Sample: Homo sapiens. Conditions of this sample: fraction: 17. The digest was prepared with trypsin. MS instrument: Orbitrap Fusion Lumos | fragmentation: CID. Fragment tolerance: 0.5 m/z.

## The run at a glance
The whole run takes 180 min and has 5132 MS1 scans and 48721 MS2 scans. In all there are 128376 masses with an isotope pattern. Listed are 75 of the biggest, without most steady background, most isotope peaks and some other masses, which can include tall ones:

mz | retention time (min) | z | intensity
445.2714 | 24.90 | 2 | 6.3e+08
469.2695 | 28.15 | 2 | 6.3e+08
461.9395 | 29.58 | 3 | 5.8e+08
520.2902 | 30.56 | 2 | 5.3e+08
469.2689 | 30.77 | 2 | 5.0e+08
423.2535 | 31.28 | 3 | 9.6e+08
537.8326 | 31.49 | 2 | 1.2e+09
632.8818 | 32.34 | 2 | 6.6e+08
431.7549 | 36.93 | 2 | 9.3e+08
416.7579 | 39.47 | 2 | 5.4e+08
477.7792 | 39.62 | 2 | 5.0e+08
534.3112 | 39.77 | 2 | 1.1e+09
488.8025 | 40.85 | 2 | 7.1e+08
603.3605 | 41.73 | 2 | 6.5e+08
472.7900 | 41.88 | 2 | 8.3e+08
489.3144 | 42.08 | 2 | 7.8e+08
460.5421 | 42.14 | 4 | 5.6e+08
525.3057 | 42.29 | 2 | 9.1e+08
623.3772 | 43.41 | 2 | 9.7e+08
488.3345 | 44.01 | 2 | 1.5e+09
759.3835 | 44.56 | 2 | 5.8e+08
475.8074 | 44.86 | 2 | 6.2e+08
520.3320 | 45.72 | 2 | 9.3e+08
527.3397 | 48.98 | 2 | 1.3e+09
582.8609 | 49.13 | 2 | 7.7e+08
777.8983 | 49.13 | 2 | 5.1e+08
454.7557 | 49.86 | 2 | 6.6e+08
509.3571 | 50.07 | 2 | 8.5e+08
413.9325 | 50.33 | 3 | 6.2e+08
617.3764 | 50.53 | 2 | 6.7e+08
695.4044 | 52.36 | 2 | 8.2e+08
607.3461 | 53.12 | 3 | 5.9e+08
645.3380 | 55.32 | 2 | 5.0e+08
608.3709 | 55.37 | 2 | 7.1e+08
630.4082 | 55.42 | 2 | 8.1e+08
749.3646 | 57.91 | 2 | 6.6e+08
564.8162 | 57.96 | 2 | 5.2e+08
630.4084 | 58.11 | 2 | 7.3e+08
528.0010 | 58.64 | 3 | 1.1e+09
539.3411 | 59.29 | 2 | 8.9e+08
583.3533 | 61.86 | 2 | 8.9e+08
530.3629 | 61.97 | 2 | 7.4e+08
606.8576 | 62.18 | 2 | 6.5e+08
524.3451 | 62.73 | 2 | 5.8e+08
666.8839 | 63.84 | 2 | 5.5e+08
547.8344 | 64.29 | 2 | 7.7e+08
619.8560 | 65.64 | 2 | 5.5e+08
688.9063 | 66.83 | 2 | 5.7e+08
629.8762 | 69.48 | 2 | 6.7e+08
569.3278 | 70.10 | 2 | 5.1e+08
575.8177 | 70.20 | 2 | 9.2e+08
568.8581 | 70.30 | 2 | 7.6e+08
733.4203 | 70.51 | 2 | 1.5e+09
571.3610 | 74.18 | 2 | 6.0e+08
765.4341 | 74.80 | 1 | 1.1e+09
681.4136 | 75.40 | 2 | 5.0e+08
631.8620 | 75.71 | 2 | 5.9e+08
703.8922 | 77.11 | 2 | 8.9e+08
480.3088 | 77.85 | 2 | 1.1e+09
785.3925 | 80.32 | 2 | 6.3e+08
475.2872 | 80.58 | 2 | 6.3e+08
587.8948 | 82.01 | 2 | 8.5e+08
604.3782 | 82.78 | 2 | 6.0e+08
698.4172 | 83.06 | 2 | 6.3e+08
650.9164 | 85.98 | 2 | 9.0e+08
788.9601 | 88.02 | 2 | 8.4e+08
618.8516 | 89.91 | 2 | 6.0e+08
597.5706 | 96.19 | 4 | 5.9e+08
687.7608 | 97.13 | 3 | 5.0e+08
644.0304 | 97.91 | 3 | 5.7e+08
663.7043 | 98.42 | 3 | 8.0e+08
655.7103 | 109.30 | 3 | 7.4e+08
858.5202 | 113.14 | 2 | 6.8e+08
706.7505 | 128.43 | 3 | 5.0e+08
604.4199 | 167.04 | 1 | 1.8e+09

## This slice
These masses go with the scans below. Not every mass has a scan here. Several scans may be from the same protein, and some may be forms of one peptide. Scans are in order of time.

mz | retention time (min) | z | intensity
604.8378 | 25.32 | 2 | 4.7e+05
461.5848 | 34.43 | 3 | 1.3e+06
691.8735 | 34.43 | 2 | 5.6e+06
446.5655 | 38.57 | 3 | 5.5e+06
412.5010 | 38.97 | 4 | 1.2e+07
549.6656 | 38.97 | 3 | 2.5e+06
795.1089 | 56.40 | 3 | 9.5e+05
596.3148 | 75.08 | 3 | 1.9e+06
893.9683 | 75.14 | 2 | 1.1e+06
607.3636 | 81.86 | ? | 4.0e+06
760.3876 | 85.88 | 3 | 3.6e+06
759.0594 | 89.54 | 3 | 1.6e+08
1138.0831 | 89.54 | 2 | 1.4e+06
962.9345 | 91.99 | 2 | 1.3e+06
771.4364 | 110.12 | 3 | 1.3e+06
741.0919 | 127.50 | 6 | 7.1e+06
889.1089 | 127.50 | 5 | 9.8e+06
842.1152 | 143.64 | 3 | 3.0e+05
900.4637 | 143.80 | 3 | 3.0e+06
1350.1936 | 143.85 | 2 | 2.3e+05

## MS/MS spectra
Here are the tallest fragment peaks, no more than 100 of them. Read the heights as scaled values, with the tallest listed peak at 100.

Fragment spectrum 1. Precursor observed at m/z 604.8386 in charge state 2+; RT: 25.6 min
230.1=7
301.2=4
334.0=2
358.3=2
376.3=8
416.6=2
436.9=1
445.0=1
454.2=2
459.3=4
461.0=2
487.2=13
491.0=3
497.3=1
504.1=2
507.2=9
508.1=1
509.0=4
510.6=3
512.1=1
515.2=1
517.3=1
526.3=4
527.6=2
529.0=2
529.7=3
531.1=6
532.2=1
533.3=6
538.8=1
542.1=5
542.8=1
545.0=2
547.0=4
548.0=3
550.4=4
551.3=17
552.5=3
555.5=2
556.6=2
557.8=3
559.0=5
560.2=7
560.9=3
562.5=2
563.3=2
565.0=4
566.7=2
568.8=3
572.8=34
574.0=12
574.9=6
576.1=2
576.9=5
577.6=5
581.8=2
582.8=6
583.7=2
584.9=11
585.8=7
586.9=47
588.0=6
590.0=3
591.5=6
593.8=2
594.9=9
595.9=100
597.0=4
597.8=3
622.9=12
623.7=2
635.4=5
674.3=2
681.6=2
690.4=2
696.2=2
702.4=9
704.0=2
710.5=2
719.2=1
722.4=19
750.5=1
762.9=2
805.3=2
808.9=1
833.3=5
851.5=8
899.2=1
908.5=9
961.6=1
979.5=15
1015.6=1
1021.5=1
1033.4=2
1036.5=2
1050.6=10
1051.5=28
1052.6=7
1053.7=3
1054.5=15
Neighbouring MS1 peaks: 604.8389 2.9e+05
Fragment assignments: 301.2 = b1 | 376.3 = y1 | 459.3 = a3 | 487.2 = b3 | 507.2 = y2 | 508.1 = y2 isotope | 595.9 = parent-18^2+ | 635.4 = y3 | 702.4 = b5 | 722.4 = y4 | 851.5 = y5 | 908.5 = y6
ID: (+229.16)-AGESQMK(+229.16), confident
Protein: Arf-GAP with SH3 domain, ANK repeat and PH domain-containing protein 3 (ASAP3, Q8TDY4)

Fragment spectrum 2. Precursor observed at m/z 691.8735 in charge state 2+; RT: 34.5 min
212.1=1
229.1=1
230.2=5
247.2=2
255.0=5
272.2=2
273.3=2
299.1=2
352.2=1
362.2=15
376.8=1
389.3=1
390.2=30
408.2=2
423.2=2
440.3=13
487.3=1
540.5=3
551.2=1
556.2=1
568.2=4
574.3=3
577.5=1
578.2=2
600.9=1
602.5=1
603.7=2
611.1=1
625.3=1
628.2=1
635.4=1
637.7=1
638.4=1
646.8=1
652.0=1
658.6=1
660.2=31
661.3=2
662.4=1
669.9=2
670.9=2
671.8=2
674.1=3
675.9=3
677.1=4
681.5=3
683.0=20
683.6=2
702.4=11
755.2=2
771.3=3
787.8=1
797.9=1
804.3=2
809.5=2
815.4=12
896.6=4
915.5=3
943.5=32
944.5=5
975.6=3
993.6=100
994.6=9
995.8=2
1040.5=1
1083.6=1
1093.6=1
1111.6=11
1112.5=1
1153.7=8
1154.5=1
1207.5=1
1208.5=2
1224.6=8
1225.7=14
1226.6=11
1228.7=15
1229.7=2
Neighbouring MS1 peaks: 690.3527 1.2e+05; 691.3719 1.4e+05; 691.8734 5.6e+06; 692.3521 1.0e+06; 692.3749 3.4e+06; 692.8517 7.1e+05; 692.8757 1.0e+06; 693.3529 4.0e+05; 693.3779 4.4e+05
Fragment assignments: 362.2 = a1 | 390.2 = b1 | 440.3 = y4 | 568.2 = y5 | 574.3 = b3 | 681.5 = y6 | 683.0 = parent-18^2+ | 702.4 = b4 | 809.5 = y7 | 815.4 = b5 | 896.6 = y8 | 915.5 = a6 | 943.5 = b6 | 944.5 = b6 isotope | 975.6 = y9-18 | 993.6 = y9 | 994.6 = y9 isotope | 1111.6 = b8 | 1112.5 = b8 isotope
ID: (+229.16)-C(+57.02)PSQLQPAPR, confident
Protein: Insulin receptor substrate 1 (IRS1, P35568)

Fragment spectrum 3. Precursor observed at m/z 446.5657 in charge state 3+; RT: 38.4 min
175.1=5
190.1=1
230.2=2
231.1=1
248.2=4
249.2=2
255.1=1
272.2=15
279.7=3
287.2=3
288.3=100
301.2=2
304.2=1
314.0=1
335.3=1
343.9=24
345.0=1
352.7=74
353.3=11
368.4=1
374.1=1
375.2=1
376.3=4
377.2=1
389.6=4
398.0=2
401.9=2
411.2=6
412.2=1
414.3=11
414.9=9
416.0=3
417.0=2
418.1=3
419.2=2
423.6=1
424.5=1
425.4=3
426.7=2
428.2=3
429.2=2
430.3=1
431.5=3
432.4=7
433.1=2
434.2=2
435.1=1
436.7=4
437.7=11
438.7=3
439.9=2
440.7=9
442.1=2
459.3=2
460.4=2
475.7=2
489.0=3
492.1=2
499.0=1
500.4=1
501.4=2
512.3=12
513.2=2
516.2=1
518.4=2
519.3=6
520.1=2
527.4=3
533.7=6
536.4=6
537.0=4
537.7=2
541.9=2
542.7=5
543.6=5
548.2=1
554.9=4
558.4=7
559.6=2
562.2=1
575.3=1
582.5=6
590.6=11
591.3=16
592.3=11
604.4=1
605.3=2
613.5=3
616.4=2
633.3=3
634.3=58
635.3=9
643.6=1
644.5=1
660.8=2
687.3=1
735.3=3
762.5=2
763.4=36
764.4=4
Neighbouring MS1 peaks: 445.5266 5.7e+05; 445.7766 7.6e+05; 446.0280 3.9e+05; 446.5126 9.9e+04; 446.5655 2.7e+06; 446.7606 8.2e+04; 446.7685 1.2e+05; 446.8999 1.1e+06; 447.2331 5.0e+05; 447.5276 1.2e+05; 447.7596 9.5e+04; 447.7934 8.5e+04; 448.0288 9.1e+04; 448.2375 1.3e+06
Fragment assignments: 175.1 = y1 | 272.2 = y2 | 288.3 = y4^2+ | 301.2 = b1 | 343.9 = y5-18^2+ | 352.7 = y5^2+ | 411.2 = y3-17 | 412.2 = y3-17 isotope | 414.3 = b2-18 | 428.2 = y3 | 440.7 = parent-18^3+ | 634.3 = b4 | 635.3 = b4 isotope | 763.4 = b5 | 764.4 = b5 isotope
ID: (+229.16)-AMSDEFRPR, confident
Protein: Insulin receptor substrate 1 (IRS1, P35568)

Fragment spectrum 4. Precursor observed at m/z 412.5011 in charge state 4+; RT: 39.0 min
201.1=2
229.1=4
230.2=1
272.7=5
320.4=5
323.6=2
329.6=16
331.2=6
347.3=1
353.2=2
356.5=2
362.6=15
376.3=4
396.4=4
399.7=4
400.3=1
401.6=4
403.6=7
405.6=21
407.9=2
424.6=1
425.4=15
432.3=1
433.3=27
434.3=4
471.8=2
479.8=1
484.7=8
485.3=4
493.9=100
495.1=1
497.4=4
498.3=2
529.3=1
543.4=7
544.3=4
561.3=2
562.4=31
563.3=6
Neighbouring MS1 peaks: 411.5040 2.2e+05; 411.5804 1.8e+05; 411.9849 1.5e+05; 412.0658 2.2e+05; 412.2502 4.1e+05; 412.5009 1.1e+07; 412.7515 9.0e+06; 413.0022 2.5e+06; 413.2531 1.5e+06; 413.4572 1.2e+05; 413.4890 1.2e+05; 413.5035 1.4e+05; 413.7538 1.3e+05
Fragment assignments: 329.6 = b4^3+ | 331.2 = y4^2+ | 362.6 = b5^3+ | 376.3 = y1 | 405.6 = b6^3+ | 425.4 = b3^2+ | 433.3 = y2 | 434.3 = y2 isotope | 493.9 = b4^2+ | 543.4 = b5^2+ | 562.4 = y3 | 563.3 = y3 isotope
ID: (+229.16)-FK(+229.16)DHVEGK(+229.16), confident
Protein: Puromycin-sensitive aminopeptidase (NPEPPS, P55786)

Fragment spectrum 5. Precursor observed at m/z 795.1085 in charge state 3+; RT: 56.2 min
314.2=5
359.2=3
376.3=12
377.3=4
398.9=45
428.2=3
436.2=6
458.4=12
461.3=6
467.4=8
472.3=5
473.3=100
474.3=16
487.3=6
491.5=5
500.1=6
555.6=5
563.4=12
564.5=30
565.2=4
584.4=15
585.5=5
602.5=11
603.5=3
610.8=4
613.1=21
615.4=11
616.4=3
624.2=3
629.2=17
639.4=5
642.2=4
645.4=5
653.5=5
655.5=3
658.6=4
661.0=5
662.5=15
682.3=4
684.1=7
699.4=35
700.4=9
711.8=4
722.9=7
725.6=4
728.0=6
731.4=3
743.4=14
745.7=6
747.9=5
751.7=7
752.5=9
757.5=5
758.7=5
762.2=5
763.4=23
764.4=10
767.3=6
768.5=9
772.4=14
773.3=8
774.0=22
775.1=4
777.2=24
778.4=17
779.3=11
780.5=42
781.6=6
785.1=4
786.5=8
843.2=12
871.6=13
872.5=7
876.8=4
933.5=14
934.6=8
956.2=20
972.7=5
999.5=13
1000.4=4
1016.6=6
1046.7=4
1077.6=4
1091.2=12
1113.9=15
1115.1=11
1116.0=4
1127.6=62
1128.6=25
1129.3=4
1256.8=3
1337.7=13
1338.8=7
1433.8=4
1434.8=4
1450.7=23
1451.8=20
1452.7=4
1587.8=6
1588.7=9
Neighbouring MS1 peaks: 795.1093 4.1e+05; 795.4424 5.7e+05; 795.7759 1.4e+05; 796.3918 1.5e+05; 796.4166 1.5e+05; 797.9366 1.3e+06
Fragment assignments: 376.3 = y1 | 377.3 = y1 isotope | 398.9 = y5^2+ | 473.3 = y2 | 474.3 = y2 isotope | 487.3 = b2 | 564.5 = b7^2+ | 584.4 = y3-18 | 585.5 = y3-18 isotope | 602.5 = y3 | 603.5 = y3 isotope | 613.1 = b8^2+ | 615.4 = b3 | 616.4 = b3 isotope | 629.2 = y9^2+ | 699.4 = y4 | 700.4 = y4 isotope | 743.4 = b4 | 843.2 = b12^2+ | 871.6 = b5 | 872.5 = b5 isotope | 933.5 = y6 | 934.6 = y6 isotope | 956.2 = b14^2+ | 999.5 = b6 | 1000.4 = b6 isotope | 1046.7 = y7 | 1127.6 = b7 | 1128.6 = b7 isotope | 1256.8 = y9 | 1337.7 = b9 | 1338.8 = b9 isotope | 1433.8 = b10-17 | 1434.8 = b10-17 isotope | 1450.7 = b10 | 1451.8 = b10 isotope | 1587.8 = b11
ID: (+229.16)-EQQQQQQPLLHPPEPK(+229.16), confident
Protein: Insulin receptor substrate 1 (IRS1, P35568)

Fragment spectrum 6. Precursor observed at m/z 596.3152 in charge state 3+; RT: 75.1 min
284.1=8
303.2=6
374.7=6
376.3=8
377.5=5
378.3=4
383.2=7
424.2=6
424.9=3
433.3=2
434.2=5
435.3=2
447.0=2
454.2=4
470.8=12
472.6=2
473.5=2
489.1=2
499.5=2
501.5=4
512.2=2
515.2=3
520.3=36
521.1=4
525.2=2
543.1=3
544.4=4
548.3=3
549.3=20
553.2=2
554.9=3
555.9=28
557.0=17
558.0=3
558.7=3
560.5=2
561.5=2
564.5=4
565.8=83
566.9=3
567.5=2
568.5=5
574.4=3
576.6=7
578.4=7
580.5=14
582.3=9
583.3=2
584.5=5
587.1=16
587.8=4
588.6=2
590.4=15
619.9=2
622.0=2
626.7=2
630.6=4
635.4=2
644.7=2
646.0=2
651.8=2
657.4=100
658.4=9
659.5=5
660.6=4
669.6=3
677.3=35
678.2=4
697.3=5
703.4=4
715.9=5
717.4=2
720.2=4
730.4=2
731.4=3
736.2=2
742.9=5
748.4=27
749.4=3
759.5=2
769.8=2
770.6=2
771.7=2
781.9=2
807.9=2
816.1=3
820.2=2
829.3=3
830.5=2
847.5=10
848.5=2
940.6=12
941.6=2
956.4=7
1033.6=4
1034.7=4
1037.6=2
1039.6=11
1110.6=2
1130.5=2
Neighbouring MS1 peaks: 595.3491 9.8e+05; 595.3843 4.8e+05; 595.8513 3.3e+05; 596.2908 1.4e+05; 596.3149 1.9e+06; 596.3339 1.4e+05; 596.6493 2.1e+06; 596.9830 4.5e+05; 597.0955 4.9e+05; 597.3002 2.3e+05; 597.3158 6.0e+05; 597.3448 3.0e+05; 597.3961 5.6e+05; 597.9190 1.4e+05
Fragment assignments: 303.2 = y2 | 424.2 = y7^2+ | 434.2 = y3 | 435.3 = y3 isotope | 470.8 = b8^2+ | 520.3 = b9^2+ | 544.4 = b4 | 549.3 = y4 | 555.9 = b10^2+ | 565.8 = y10^2+ | 590.4 = parent-18^3+ | 657.4 = b5 | 658.4 = b5 isotope | 677.3 = y5 | 678.2 = y5 isotope | 748.4 = y6 | 749.4 = y6 isotope | 847.5 = y7 | 848.5 = y7 isotope | 940.6 = b8 | 941.6 = b8 isotope | 1033.6 = y9 | 1039.6 = b9 | 1110.6 = b10
ID: (+229.16)-VTGGIPGEVAQDMQR, confident
Protein: Arf-GAP with SH3 domain, ANK repeat and PH domain-containing protein 3 (ASAP3, Q8TDY4)

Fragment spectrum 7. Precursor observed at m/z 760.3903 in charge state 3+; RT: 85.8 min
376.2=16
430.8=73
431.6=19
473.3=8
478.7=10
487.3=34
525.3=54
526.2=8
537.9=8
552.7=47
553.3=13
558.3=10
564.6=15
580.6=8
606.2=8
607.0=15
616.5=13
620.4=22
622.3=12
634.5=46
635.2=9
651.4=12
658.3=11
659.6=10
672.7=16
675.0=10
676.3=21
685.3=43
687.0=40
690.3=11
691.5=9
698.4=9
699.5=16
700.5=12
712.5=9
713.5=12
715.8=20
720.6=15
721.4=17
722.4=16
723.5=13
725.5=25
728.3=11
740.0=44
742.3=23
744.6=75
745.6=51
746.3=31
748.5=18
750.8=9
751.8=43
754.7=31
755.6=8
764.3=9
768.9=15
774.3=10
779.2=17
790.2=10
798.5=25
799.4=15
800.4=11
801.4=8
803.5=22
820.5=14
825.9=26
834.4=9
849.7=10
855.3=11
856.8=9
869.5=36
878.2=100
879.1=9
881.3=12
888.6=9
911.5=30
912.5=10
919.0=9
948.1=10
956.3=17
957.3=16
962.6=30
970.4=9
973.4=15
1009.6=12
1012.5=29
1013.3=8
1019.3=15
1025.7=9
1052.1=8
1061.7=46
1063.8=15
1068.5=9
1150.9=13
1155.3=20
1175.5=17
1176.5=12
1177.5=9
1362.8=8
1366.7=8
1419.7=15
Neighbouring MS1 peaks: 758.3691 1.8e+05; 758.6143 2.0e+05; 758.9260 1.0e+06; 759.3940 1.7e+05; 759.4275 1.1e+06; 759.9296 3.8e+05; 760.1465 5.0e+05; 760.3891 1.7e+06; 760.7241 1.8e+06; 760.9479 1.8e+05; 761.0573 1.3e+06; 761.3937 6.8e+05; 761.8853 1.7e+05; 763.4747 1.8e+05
Fragment assignments: 430.8 = b4^2+ | 487.3 = b5^2+ | 525.3 = y3 | 526.2 = y3 isotope | 616.5 = a2 | 622.3 = y4-18 | 634.5 = b7^2+ | 685.3 = b8^2+ | 713.5 = b9^2+ | 754.7 = parent-18^3+ | 764.3 = b10^2+ | 820.5 = b11^2+ | 878.2 = b12^2+ | 911.5 = y7 | 912.5 = y7 isotope | 1012.5 = y8 | 1013.3 = y8 isotope | 1175.5 = y9 | 1176.5 = y9 isotope | 1419.7 = y11
ID: (+229.16)-K(+229.16)GTDIMYTGTLDC(+57.02)W(+3.99)R, probable
Protein: ADP/ATP translocase 2 (SLC25A5, P05141)

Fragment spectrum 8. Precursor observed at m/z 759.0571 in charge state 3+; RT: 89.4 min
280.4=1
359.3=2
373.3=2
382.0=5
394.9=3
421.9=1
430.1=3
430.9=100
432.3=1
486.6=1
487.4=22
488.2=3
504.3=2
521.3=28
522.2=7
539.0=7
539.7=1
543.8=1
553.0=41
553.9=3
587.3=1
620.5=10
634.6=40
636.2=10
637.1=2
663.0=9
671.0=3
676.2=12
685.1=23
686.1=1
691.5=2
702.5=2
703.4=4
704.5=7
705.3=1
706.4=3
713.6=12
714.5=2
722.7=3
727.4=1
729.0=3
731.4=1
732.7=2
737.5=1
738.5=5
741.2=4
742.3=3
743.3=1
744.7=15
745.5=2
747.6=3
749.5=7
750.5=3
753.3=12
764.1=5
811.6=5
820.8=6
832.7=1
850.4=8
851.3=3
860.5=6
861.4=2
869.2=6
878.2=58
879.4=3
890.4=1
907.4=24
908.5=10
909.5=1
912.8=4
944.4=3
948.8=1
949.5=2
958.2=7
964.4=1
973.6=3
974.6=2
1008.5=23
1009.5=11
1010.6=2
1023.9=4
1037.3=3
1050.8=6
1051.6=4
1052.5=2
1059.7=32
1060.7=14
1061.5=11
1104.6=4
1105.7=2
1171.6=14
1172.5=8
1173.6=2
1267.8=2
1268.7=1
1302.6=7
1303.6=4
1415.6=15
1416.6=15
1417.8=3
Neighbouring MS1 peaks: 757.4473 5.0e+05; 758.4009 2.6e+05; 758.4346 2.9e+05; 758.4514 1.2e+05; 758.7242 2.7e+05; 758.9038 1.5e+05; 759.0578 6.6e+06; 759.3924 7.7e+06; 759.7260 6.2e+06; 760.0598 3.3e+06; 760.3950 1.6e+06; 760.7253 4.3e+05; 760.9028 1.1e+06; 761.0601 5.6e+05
Against scan 7, this peptide measures about 4.00 Da lighter. Shared peaks include scan 7's b4^2+, b5^2+, b7^2+, b8^2+, b9^2+, b10^2+ and b12^2+. Shifted by that mass: scan 7's y3 to 521.3, y7 to 907.4, y8 to 1008.5, y9 to 1171.6, y11 to 1415.6.
Fragment assignments: 430.9 = b4^2+ | 487.4 = b5^2+ | 521.3 = y3 | 522.2 = y3 isotope | 553.0 = b6^2+ | 634.6 = b7^2+ | 636.2 = y4 | 637.1 = y4 isotope | 676.2 = b8-18^2+ | 685.1 = b8^2+ | 713.6 = b9^2+ | 749.5 = y5 | 750.5 = y5 isotope | 753.3 = parent-18^3+ | 764.1 = b10^2+ | 850.4 = y6 | 851.3 = y6 isotope | 860.5 = b4 | 861.4 = b4 isotope | 878.2 = b12^2+ | 907.4 = y7 | 908.5 = y7 isotope | 958.2 = b13^2+ | 973.6 = b5 | 974.6 = b5 isotope | 1008.5 = y8 | 1009.5 = y8 isotope | 1104.6 = b6 | 1105.7 = b6 isotope | 1171.6 = y9 | 1172.5 = y9 isotope | 1267.8 = b7 | 1268.7 = b7 isotope | 1302.6 = y10 | 1303.6 = y10 isotope | 1415.6 = y11 | 1416.6 = y11 isotope
ID: (+229.16)-K(+229.16)GTDIMYTGTLDC(+57.02)WR, confident
Protein: ADP/ATP translocase 2 (SLC25A5, P05141)

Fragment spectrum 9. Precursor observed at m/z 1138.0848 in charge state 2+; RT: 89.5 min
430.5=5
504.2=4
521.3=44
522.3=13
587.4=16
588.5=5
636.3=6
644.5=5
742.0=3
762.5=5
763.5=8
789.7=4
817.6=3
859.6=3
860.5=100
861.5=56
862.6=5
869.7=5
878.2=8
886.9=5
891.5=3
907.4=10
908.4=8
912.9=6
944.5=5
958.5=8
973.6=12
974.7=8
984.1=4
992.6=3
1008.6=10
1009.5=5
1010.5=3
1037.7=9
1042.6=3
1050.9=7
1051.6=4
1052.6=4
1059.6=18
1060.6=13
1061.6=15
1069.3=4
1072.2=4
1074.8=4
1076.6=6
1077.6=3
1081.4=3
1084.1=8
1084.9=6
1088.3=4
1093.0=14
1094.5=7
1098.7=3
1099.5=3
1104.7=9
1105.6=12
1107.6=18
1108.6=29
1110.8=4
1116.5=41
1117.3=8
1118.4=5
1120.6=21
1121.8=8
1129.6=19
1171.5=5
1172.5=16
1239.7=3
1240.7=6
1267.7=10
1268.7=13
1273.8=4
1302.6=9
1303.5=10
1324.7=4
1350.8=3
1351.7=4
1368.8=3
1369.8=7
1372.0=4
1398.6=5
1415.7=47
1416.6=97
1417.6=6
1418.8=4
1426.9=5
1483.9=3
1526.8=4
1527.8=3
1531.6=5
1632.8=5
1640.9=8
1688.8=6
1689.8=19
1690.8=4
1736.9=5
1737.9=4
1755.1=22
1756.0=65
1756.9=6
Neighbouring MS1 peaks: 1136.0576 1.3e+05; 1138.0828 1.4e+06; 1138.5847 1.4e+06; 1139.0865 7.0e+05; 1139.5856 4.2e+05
The same neutral mass as scan 8, at another charge and at about the same time. The peaks in common include that scan's b12^2+, y3, y4, y7, y8, y9, y10 and y11.
Fragment assignments: 504.2 = y3-17 | 521.3 = y3 | 522.3 = y3 isotope | 587.4 = b1 | 588.5 = b1 isotope | 636.3 = y4 | 644.5 = b2 | 860.5 = b4 | 861.5 = b4 isotope | 878.2 = b12^2+ | 907.4 = y7 | 973.6 = b5 | 974.7 = b5 isotope | 1008.6 = y8 | 1009.5 = y8 isotope | 1076.6 = a6 | 1104.7 = b6 | 1171.5 = y9 | 1267.7 = b7 | 1302.6 = y10 | 1350.8 = b8-18 | 1351.7 = b8-17 | 1368.8 = b8 | 1398.6 = y11-17 | 1415.7 = y11 | 1688.8 = y14 | 1736.9 = b12-18 | 1755.1 = b12
ID: (+229.16)-K(+229.16)GTDIMYTGTLDC(+57.02)WR, confident
Protein: ADP/ATP translocase 2 (SLC25A5, P05141)

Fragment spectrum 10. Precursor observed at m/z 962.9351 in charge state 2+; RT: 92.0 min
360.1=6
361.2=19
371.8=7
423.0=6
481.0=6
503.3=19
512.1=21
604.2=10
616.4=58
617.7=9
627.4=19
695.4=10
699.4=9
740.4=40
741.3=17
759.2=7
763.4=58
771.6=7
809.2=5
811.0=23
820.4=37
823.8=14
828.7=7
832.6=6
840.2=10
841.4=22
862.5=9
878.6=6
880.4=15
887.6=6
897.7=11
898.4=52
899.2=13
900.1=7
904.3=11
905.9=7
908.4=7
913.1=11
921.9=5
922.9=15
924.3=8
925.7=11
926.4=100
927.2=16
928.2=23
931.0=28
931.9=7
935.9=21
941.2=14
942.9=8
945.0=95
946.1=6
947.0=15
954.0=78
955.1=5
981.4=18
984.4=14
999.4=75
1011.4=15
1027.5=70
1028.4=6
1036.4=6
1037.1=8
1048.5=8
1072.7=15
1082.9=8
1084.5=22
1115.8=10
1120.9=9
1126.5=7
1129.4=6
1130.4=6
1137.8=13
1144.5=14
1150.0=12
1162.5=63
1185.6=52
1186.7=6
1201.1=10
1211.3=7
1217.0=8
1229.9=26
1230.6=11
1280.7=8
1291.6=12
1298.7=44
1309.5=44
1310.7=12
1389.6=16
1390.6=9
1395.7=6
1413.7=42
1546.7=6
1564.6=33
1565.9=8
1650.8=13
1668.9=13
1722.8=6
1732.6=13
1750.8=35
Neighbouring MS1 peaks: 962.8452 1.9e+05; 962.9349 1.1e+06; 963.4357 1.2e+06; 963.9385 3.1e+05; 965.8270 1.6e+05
Fragment assignments: 361.2 = y2 | 503.3 = b3 | 512.1 = y3 | 616.4 = b4 | 627.4 = y4 | 740.4 = y5 | 741.3 = y5 isotope | 763.4 = b5 | 811.0 = y13-18^2+ | 841.4 = y6 | 880.4 = y7-18 | 898.4 = y7 | 899.2 = y7 isotope | 908.4 = b6-18 | 926.4 = b6 | 954.0 = parent-18^2+ | 981.4 = y8-18 | 999.4 = y8 | 1027.5 = b7 | 1028.4 = b7 isotope | 1084.5 = b8 | 1144.5 = y9-18 | 1162.5 = y9 | 1185.6 = b9 | 1186.7 = b9 isotope | 1280.7 = b10-18 | 1298.7 = b10 | 1309.5 = y10 | 1310.7 = y10 isotope | 1395.7 = b11-18 | 1413.7 = b11 | 1546.7 = b12-18 | 1564.6 = b12 | 1722.8 = a13 | 1750.8 = b13
ID: (+229.16)-GTDIM(+15.99)YTGTLDC(+47.98)WR, probable
Protein: ADP/ATP translocase 2 (SLC25A5, P05141)

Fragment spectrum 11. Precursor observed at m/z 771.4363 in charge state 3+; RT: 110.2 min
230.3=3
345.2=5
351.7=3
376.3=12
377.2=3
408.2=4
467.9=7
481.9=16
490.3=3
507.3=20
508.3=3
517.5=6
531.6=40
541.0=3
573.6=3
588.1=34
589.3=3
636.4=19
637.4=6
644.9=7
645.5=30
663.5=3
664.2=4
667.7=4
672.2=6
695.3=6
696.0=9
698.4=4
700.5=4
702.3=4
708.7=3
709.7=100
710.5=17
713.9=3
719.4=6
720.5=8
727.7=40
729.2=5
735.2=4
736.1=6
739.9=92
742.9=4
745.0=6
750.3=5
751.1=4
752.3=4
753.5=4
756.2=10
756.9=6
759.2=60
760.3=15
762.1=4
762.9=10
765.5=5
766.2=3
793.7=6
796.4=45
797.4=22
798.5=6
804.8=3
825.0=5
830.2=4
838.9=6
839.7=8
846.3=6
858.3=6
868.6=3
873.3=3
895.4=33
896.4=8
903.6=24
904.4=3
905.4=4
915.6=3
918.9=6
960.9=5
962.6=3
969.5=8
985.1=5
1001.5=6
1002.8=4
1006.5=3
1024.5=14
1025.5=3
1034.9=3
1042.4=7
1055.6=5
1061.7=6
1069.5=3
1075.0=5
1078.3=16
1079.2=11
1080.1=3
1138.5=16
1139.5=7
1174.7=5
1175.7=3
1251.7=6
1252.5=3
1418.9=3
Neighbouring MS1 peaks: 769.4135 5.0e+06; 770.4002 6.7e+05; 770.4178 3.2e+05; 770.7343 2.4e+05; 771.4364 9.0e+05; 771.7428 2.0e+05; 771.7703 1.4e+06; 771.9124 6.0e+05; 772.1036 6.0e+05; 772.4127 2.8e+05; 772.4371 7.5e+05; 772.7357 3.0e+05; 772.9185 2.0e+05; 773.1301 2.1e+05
Fragment assignments: 345.2 = b1 | 376.3 = y1 | 377.2 = y1 isotope | 481.9 = b4^2+ | 490.3 = y2-17 | 507.3 = y2 | 508.3 = y2 isotope | 531.6 = b5^2+ | 588.1 = b6^2+ | 636.4 = y3 | 637.4 = y3 isotope | 644.9 = b7^2+ | 709.7 = b8^2+ | 759.2 = b9^2+ | 796.4 = y4 | 797.4 = y4 isotope | 838.9 = b10^2+ | 895.4 = y5 | 896.4 = y5 isotope | 903.6 = b11^2+ | 962.6 = b4 | 1006.5 = y6-18 | 1024.5 = y6 | 1025.5 = y6 isotope | 1061.7 = b5 | 1138.5 = y7 | 1139.5 = y7 isotope | 1174.7 = b6 | 1175.7 = b6 isotope | 1251.7 = y8 | 1252.5 = y8 isotope
ID: (+229.16)-DK(+229.16)LFVINEVC(+57.02)EMK(+229.16), confident
Protein: Ribosome biogenesis protein BRX1 homolog (BRIX1, Q8TDN6)

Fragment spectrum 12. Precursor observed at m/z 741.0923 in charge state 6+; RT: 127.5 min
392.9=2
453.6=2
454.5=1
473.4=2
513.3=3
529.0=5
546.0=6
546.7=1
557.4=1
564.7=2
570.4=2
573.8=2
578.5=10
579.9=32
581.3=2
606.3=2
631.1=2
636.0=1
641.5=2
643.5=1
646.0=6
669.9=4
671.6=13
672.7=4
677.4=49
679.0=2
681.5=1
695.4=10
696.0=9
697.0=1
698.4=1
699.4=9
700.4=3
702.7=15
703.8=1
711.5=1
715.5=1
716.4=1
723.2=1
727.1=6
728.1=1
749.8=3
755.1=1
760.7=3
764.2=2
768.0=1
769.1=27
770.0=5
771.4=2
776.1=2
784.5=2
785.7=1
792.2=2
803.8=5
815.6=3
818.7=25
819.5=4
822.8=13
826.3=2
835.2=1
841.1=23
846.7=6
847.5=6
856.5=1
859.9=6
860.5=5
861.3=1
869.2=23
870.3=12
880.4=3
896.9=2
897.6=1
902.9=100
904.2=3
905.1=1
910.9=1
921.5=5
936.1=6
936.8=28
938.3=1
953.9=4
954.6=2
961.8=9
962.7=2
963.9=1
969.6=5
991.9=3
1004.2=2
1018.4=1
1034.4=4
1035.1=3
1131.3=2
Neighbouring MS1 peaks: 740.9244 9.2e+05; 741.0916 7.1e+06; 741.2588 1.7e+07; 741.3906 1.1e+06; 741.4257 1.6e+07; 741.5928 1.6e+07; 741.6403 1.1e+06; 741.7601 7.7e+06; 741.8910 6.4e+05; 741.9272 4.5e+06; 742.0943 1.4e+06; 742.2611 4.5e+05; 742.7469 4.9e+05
Fragment assignments: 473.4 = y2 | 578.5 = y6^2+ | 671.6 = y7^2+ | 695.4 = b11^2+ | 699.4 = y4 | 700.4 = y4 isotope | 769.1 = b12^2+ | 818.7 = b13^2+ | 869.2 = b14^2+ | 902.9 = y17^3+ | 961.8 = y12^2+
ID: (+229.16)-TLLPHDPTADVFVTPAEEK(+229.16)PIEIQWVK(+229.16)PEPK(+229.16), confident
Protein: Ribosome biogenesis protein BRX1 homolog (BRIX1, Q8TDN6)

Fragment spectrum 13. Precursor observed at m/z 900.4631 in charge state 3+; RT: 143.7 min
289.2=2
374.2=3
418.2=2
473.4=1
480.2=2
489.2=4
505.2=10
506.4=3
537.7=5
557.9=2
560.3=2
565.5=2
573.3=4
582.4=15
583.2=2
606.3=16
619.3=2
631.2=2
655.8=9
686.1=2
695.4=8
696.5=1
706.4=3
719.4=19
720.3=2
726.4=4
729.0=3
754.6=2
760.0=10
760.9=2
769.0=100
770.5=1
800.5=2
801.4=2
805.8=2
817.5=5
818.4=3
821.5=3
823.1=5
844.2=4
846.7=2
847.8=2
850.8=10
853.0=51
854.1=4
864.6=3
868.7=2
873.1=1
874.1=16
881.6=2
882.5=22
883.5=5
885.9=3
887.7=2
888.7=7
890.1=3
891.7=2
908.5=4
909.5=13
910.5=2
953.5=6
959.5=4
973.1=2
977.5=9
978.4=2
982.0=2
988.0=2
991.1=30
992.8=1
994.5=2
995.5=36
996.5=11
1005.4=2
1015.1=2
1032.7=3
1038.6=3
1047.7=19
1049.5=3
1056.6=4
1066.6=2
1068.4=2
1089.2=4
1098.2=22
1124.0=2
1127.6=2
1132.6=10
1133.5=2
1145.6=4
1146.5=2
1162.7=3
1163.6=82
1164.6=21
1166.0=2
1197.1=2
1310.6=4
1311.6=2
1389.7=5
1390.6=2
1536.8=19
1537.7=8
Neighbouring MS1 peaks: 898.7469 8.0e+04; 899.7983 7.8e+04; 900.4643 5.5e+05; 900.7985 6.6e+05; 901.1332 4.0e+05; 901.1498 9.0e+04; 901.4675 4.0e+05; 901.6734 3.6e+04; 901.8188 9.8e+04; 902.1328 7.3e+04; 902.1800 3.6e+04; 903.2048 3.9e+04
Fragment assignments: 289.2 = y2 | 418.2 = y3 | 505.2 = y4 | 582.4 = y10^2+ or b9^2+ | 606.3 = y5 | 619.3 = b3 | 655.8 = y11^2+ | 695.4 = b11^2+ | 706.4 = b4 | 719.4 = y6 | 760.0 = b12-18^2+ or y13-18^2+ | 769.0 = y13^2+ or b12^2+ | 817.5 = b13^2+ | 821.5 = b5 | 853.0 = y15^2+ | 874.1 = b14^2+ | 882.5 = y7 | 883.5 = y7 isotope | 908.5 = b6 | 909.5 = b15^2+ | 953.5 = y8 | 977.5 = b7-18 | 978.4 = b7-18 isotope | 982.0 = b16-18^2+ | 991.1 = b16^2+ | 995.5 = b7 | 996.5 = b7 isotope | 1038.6 = b17-18^2+ | 1047.7 = b17^2+ | 1049.5 = y9-17 | 1066.6 = y9 | 1098.2 = b18^2+ | 1132.6 = b19-18^2+ | 1163.6 = y10 or b9 | 1310.6 = y11 | 1311.6 = y11 isotope | 1389.7 = b11 | 1390.6 = b11 isotope | 1536.8 = y13 or b12
ID: (+229.16)-YILSDSSPAPEFPLAYLTSENR, confident
Protein: Carnitine O-palmitoyltransferase 2, mitochondrial (CPT2, P23786)

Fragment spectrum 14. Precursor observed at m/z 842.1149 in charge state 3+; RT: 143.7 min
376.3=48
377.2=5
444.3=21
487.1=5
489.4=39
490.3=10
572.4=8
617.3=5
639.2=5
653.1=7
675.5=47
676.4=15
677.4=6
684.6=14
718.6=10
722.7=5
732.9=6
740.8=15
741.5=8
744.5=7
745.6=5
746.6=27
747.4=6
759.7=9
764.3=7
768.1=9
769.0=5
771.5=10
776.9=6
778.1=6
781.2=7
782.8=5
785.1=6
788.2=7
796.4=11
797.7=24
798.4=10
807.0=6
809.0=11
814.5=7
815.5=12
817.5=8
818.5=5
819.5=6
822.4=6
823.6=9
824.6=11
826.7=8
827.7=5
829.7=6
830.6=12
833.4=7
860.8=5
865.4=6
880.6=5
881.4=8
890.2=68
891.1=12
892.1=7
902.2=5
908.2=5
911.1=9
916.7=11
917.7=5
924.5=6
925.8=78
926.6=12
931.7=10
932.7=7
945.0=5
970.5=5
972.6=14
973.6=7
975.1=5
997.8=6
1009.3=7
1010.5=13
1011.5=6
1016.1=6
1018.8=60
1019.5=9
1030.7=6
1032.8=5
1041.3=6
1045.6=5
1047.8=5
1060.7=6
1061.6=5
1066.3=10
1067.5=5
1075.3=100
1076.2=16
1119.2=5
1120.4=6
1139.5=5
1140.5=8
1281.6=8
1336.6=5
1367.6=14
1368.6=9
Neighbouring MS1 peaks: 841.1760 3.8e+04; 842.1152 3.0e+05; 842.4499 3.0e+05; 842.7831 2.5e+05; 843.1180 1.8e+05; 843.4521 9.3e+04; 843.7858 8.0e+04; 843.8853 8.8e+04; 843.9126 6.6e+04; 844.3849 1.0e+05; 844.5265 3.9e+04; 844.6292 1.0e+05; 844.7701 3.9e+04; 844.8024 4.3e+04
Fragment assignments: 376.3 = y1 | 377.2 = y1 isotope | 444.3 = b2 | 489.4 = y2 | 490.3 = y2 isotope | 572.4 = b3 | 675.5 = y3 | 676.4 = y3 isotope | 684.6 = b9^2+ or y10-17^2+ | 740.8 = b10^2+ | 746.6 = y4 | 747.4 = y4 isotope | 797.7 = b11^2+ | 817.5 = y5 | 818.5 = y5 isotope | 833.4 = b5-18 | 890.2 = b13^2+ | 925.8 = b14^2+ | 931.7 = y6 | 932.7 = y6 isotope | 1018.8 = b15^2+ | 1075.3 = b16^2+ | 1140.5 = b7 | 1367.6 = b9 | 1368.6 = b9 isotope
ID: (+229.16)-TIQQC(+47.98)C(+57.02)ENILLNAAWLK(+229.16), probable
Protein: Puromycin-sensitive aminopeptidase (NPEPPS, P55786)

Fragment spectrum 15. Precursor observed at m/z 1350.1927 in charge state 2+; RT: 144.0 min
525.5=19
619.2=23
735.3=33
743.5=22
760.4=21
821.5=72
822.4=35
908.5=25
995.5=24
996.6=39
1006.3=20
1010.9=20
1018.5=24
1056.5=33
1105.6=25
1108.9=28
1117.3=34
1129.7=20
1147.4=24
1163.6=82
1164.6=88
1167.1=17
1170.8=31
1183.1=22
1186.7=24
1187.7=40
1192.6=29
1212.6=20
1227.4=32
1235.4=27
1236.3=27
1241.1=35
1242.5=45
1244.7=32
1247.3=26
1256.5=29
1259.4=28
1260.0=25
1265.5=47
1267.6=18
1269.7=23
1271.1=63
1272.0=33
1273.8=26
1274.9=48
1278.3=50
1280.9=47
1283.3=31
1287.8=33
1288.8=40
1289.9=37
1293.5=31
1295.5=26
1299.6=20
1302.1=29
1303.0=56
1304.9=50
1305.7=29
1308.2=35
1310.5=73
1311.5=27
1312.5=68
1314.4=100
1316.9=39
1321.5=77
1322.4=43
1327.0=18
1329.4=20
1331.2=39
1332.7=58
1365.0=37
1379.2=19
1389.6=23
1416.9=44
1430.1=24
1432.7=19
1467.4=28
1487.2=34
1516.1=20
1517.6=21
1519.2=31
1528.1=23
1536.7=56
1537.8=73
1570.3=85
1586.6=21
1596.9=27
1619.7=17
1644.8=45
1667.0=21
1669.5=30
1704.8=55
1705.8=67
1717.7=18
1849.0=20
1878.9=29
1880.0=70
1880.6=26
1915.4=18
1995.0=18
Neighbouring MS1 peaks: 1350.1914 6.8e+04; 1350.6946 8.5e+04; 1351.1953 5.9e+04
Same neutral mass as scan 13, at another charge and at about the same time. Shared peaks include scan 13's b3, b5, b6, b7, b11 and y11.
Fragment assignments: 619.2 = b3 | 821.5 = b5 | 822.4 = b5 isotope | 908.5 = b6 | 995.5 = b7 | 1163.6 = y10 or b9 | 1310.5 = y11 | 1311.5 = y11 isotope | 1389.6 = b11 | 1536.7 = y13 | 1704.8 = y15 | 1705.8 = y15 isotope | 1878.9 = y17
ID: (+229.16)-YILSDSSPAPEFPLAYLTSENR, probable
Protein: Carnitine O-palmitoyltransferase 2, mitochondrial (CPT2, P23786)

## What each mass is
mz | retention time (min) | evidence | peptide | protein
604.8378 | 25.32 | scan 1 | (+229.16)-AGESQMK(+229.16) | ASAP3
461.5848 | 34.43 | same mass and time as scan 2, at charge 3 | (+229.16)-C(+57.02)PSQLQPAPR | IRS1
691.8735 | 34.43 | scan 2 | (+229.16)-C(+57.02)PSQLQPAPR | IRS1
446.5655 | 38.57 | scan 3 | (+229.16)-AMSDEFRPR | IRS1
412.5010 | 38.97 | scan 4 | (+229.16)-FK(+229.16)DHVEGK(+229.16) | NPEPPS
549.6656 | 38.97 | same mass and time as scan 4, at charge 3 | (+229.16)-FK(+229.16)DHVEGK(+229.16) | NPEPPS
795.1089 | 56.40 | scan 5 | (+229.16)-EQQQQQQPLLHPPEPK(+229.16) | IRS1
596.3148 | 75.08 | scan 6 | (+229.16)-VTGGIPGEVAQDMQR | ASAP3
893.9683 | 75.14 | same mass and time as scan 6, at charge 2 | (+229.16)-VTGGIPGEVAQDMQR | ASAP3
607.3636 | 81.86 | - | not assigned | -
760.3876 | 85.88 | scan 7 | (+229.16)-K(+229.16)GTDIMYTGTLDC(+57.02)W(+3.99)R | SLC25A5
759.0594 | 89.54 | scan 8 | (+229.16)-K(+229.16)GTDIMYTGTLDC(+57.02)WR | SLC25A5
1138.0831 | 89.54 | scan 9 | (+229.16)-K(+229.16)GTDIMYTGTLDC(+57.02)WR | SLC25A5
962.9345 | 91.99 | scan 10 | (+229.16)-GTDIM(+15.99)YTGTLDC(+47.98)WR | SLC25A5
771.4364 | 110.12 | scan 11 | (+229.16)-DK(+229.16)LFVINEVC(+57.02)EMK(+229.16) | BRIX1
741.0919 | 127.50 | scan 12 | (+229.16)-TLLPHDPTADVFVTPAEEK(+229.16)PIEIQWVK(+229.16)PEPK(+229.16) | BRIX1
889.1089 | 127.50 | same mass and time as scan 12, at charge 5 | (+229.16)-TLLPHDPTADVFVTPAEEK(+229.16)PIEIQWVK(+229.16)PEPK(+229.16) | BRIX1
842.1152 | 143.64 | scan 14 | (+229.16)-TIQQC(+47.98)C(+57.02)ENILLNAAWLK(+229.16) | NPEPPS
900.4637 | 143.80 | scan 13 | (+229.16)-YILSDSSPAPEFPLAYLTSENR | CPT2
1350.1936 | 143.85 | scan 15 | (+229.16)-YILSDSSPAPEFPLAYLTSENR | CPT2

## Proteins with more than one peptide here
- Scans 1 and 6: 2 peptides of Arf-GAP with SH3 domain, ANK repeat and PH domain-containing protein 3 (ASAP3, Q8TDY4). These scans cover residues 170-184 and 200-206 of its 903 residues.
- Scans 2, 3 and 5: 3 peptides of Insulin receptor substrate 1 (IRS1, P35568). These scans cover residues 259-267, 876-891 and 923-932 of its 1242 residues.
- Scans 4 and 14: 2 peptides of Puromycin-sensitive aminopeptidase (NPEPPS, P55786). These scans cover residues 729-736 and 883-899 of its 919 residues.
- Scans 7, 8, 9 and 10: 2 peptides of ADP/ATP translocase 2 (SLC25A5, P05141). These scans cover residues 245-259 of its 298 residues.
- Scans 11 and 12: 2 peptides of Ribosome biogenesis protein BRX1 homolog (BRIX1, Q8TDN6). These scans cover residues 98-110 and 296-326 of its 353 residues.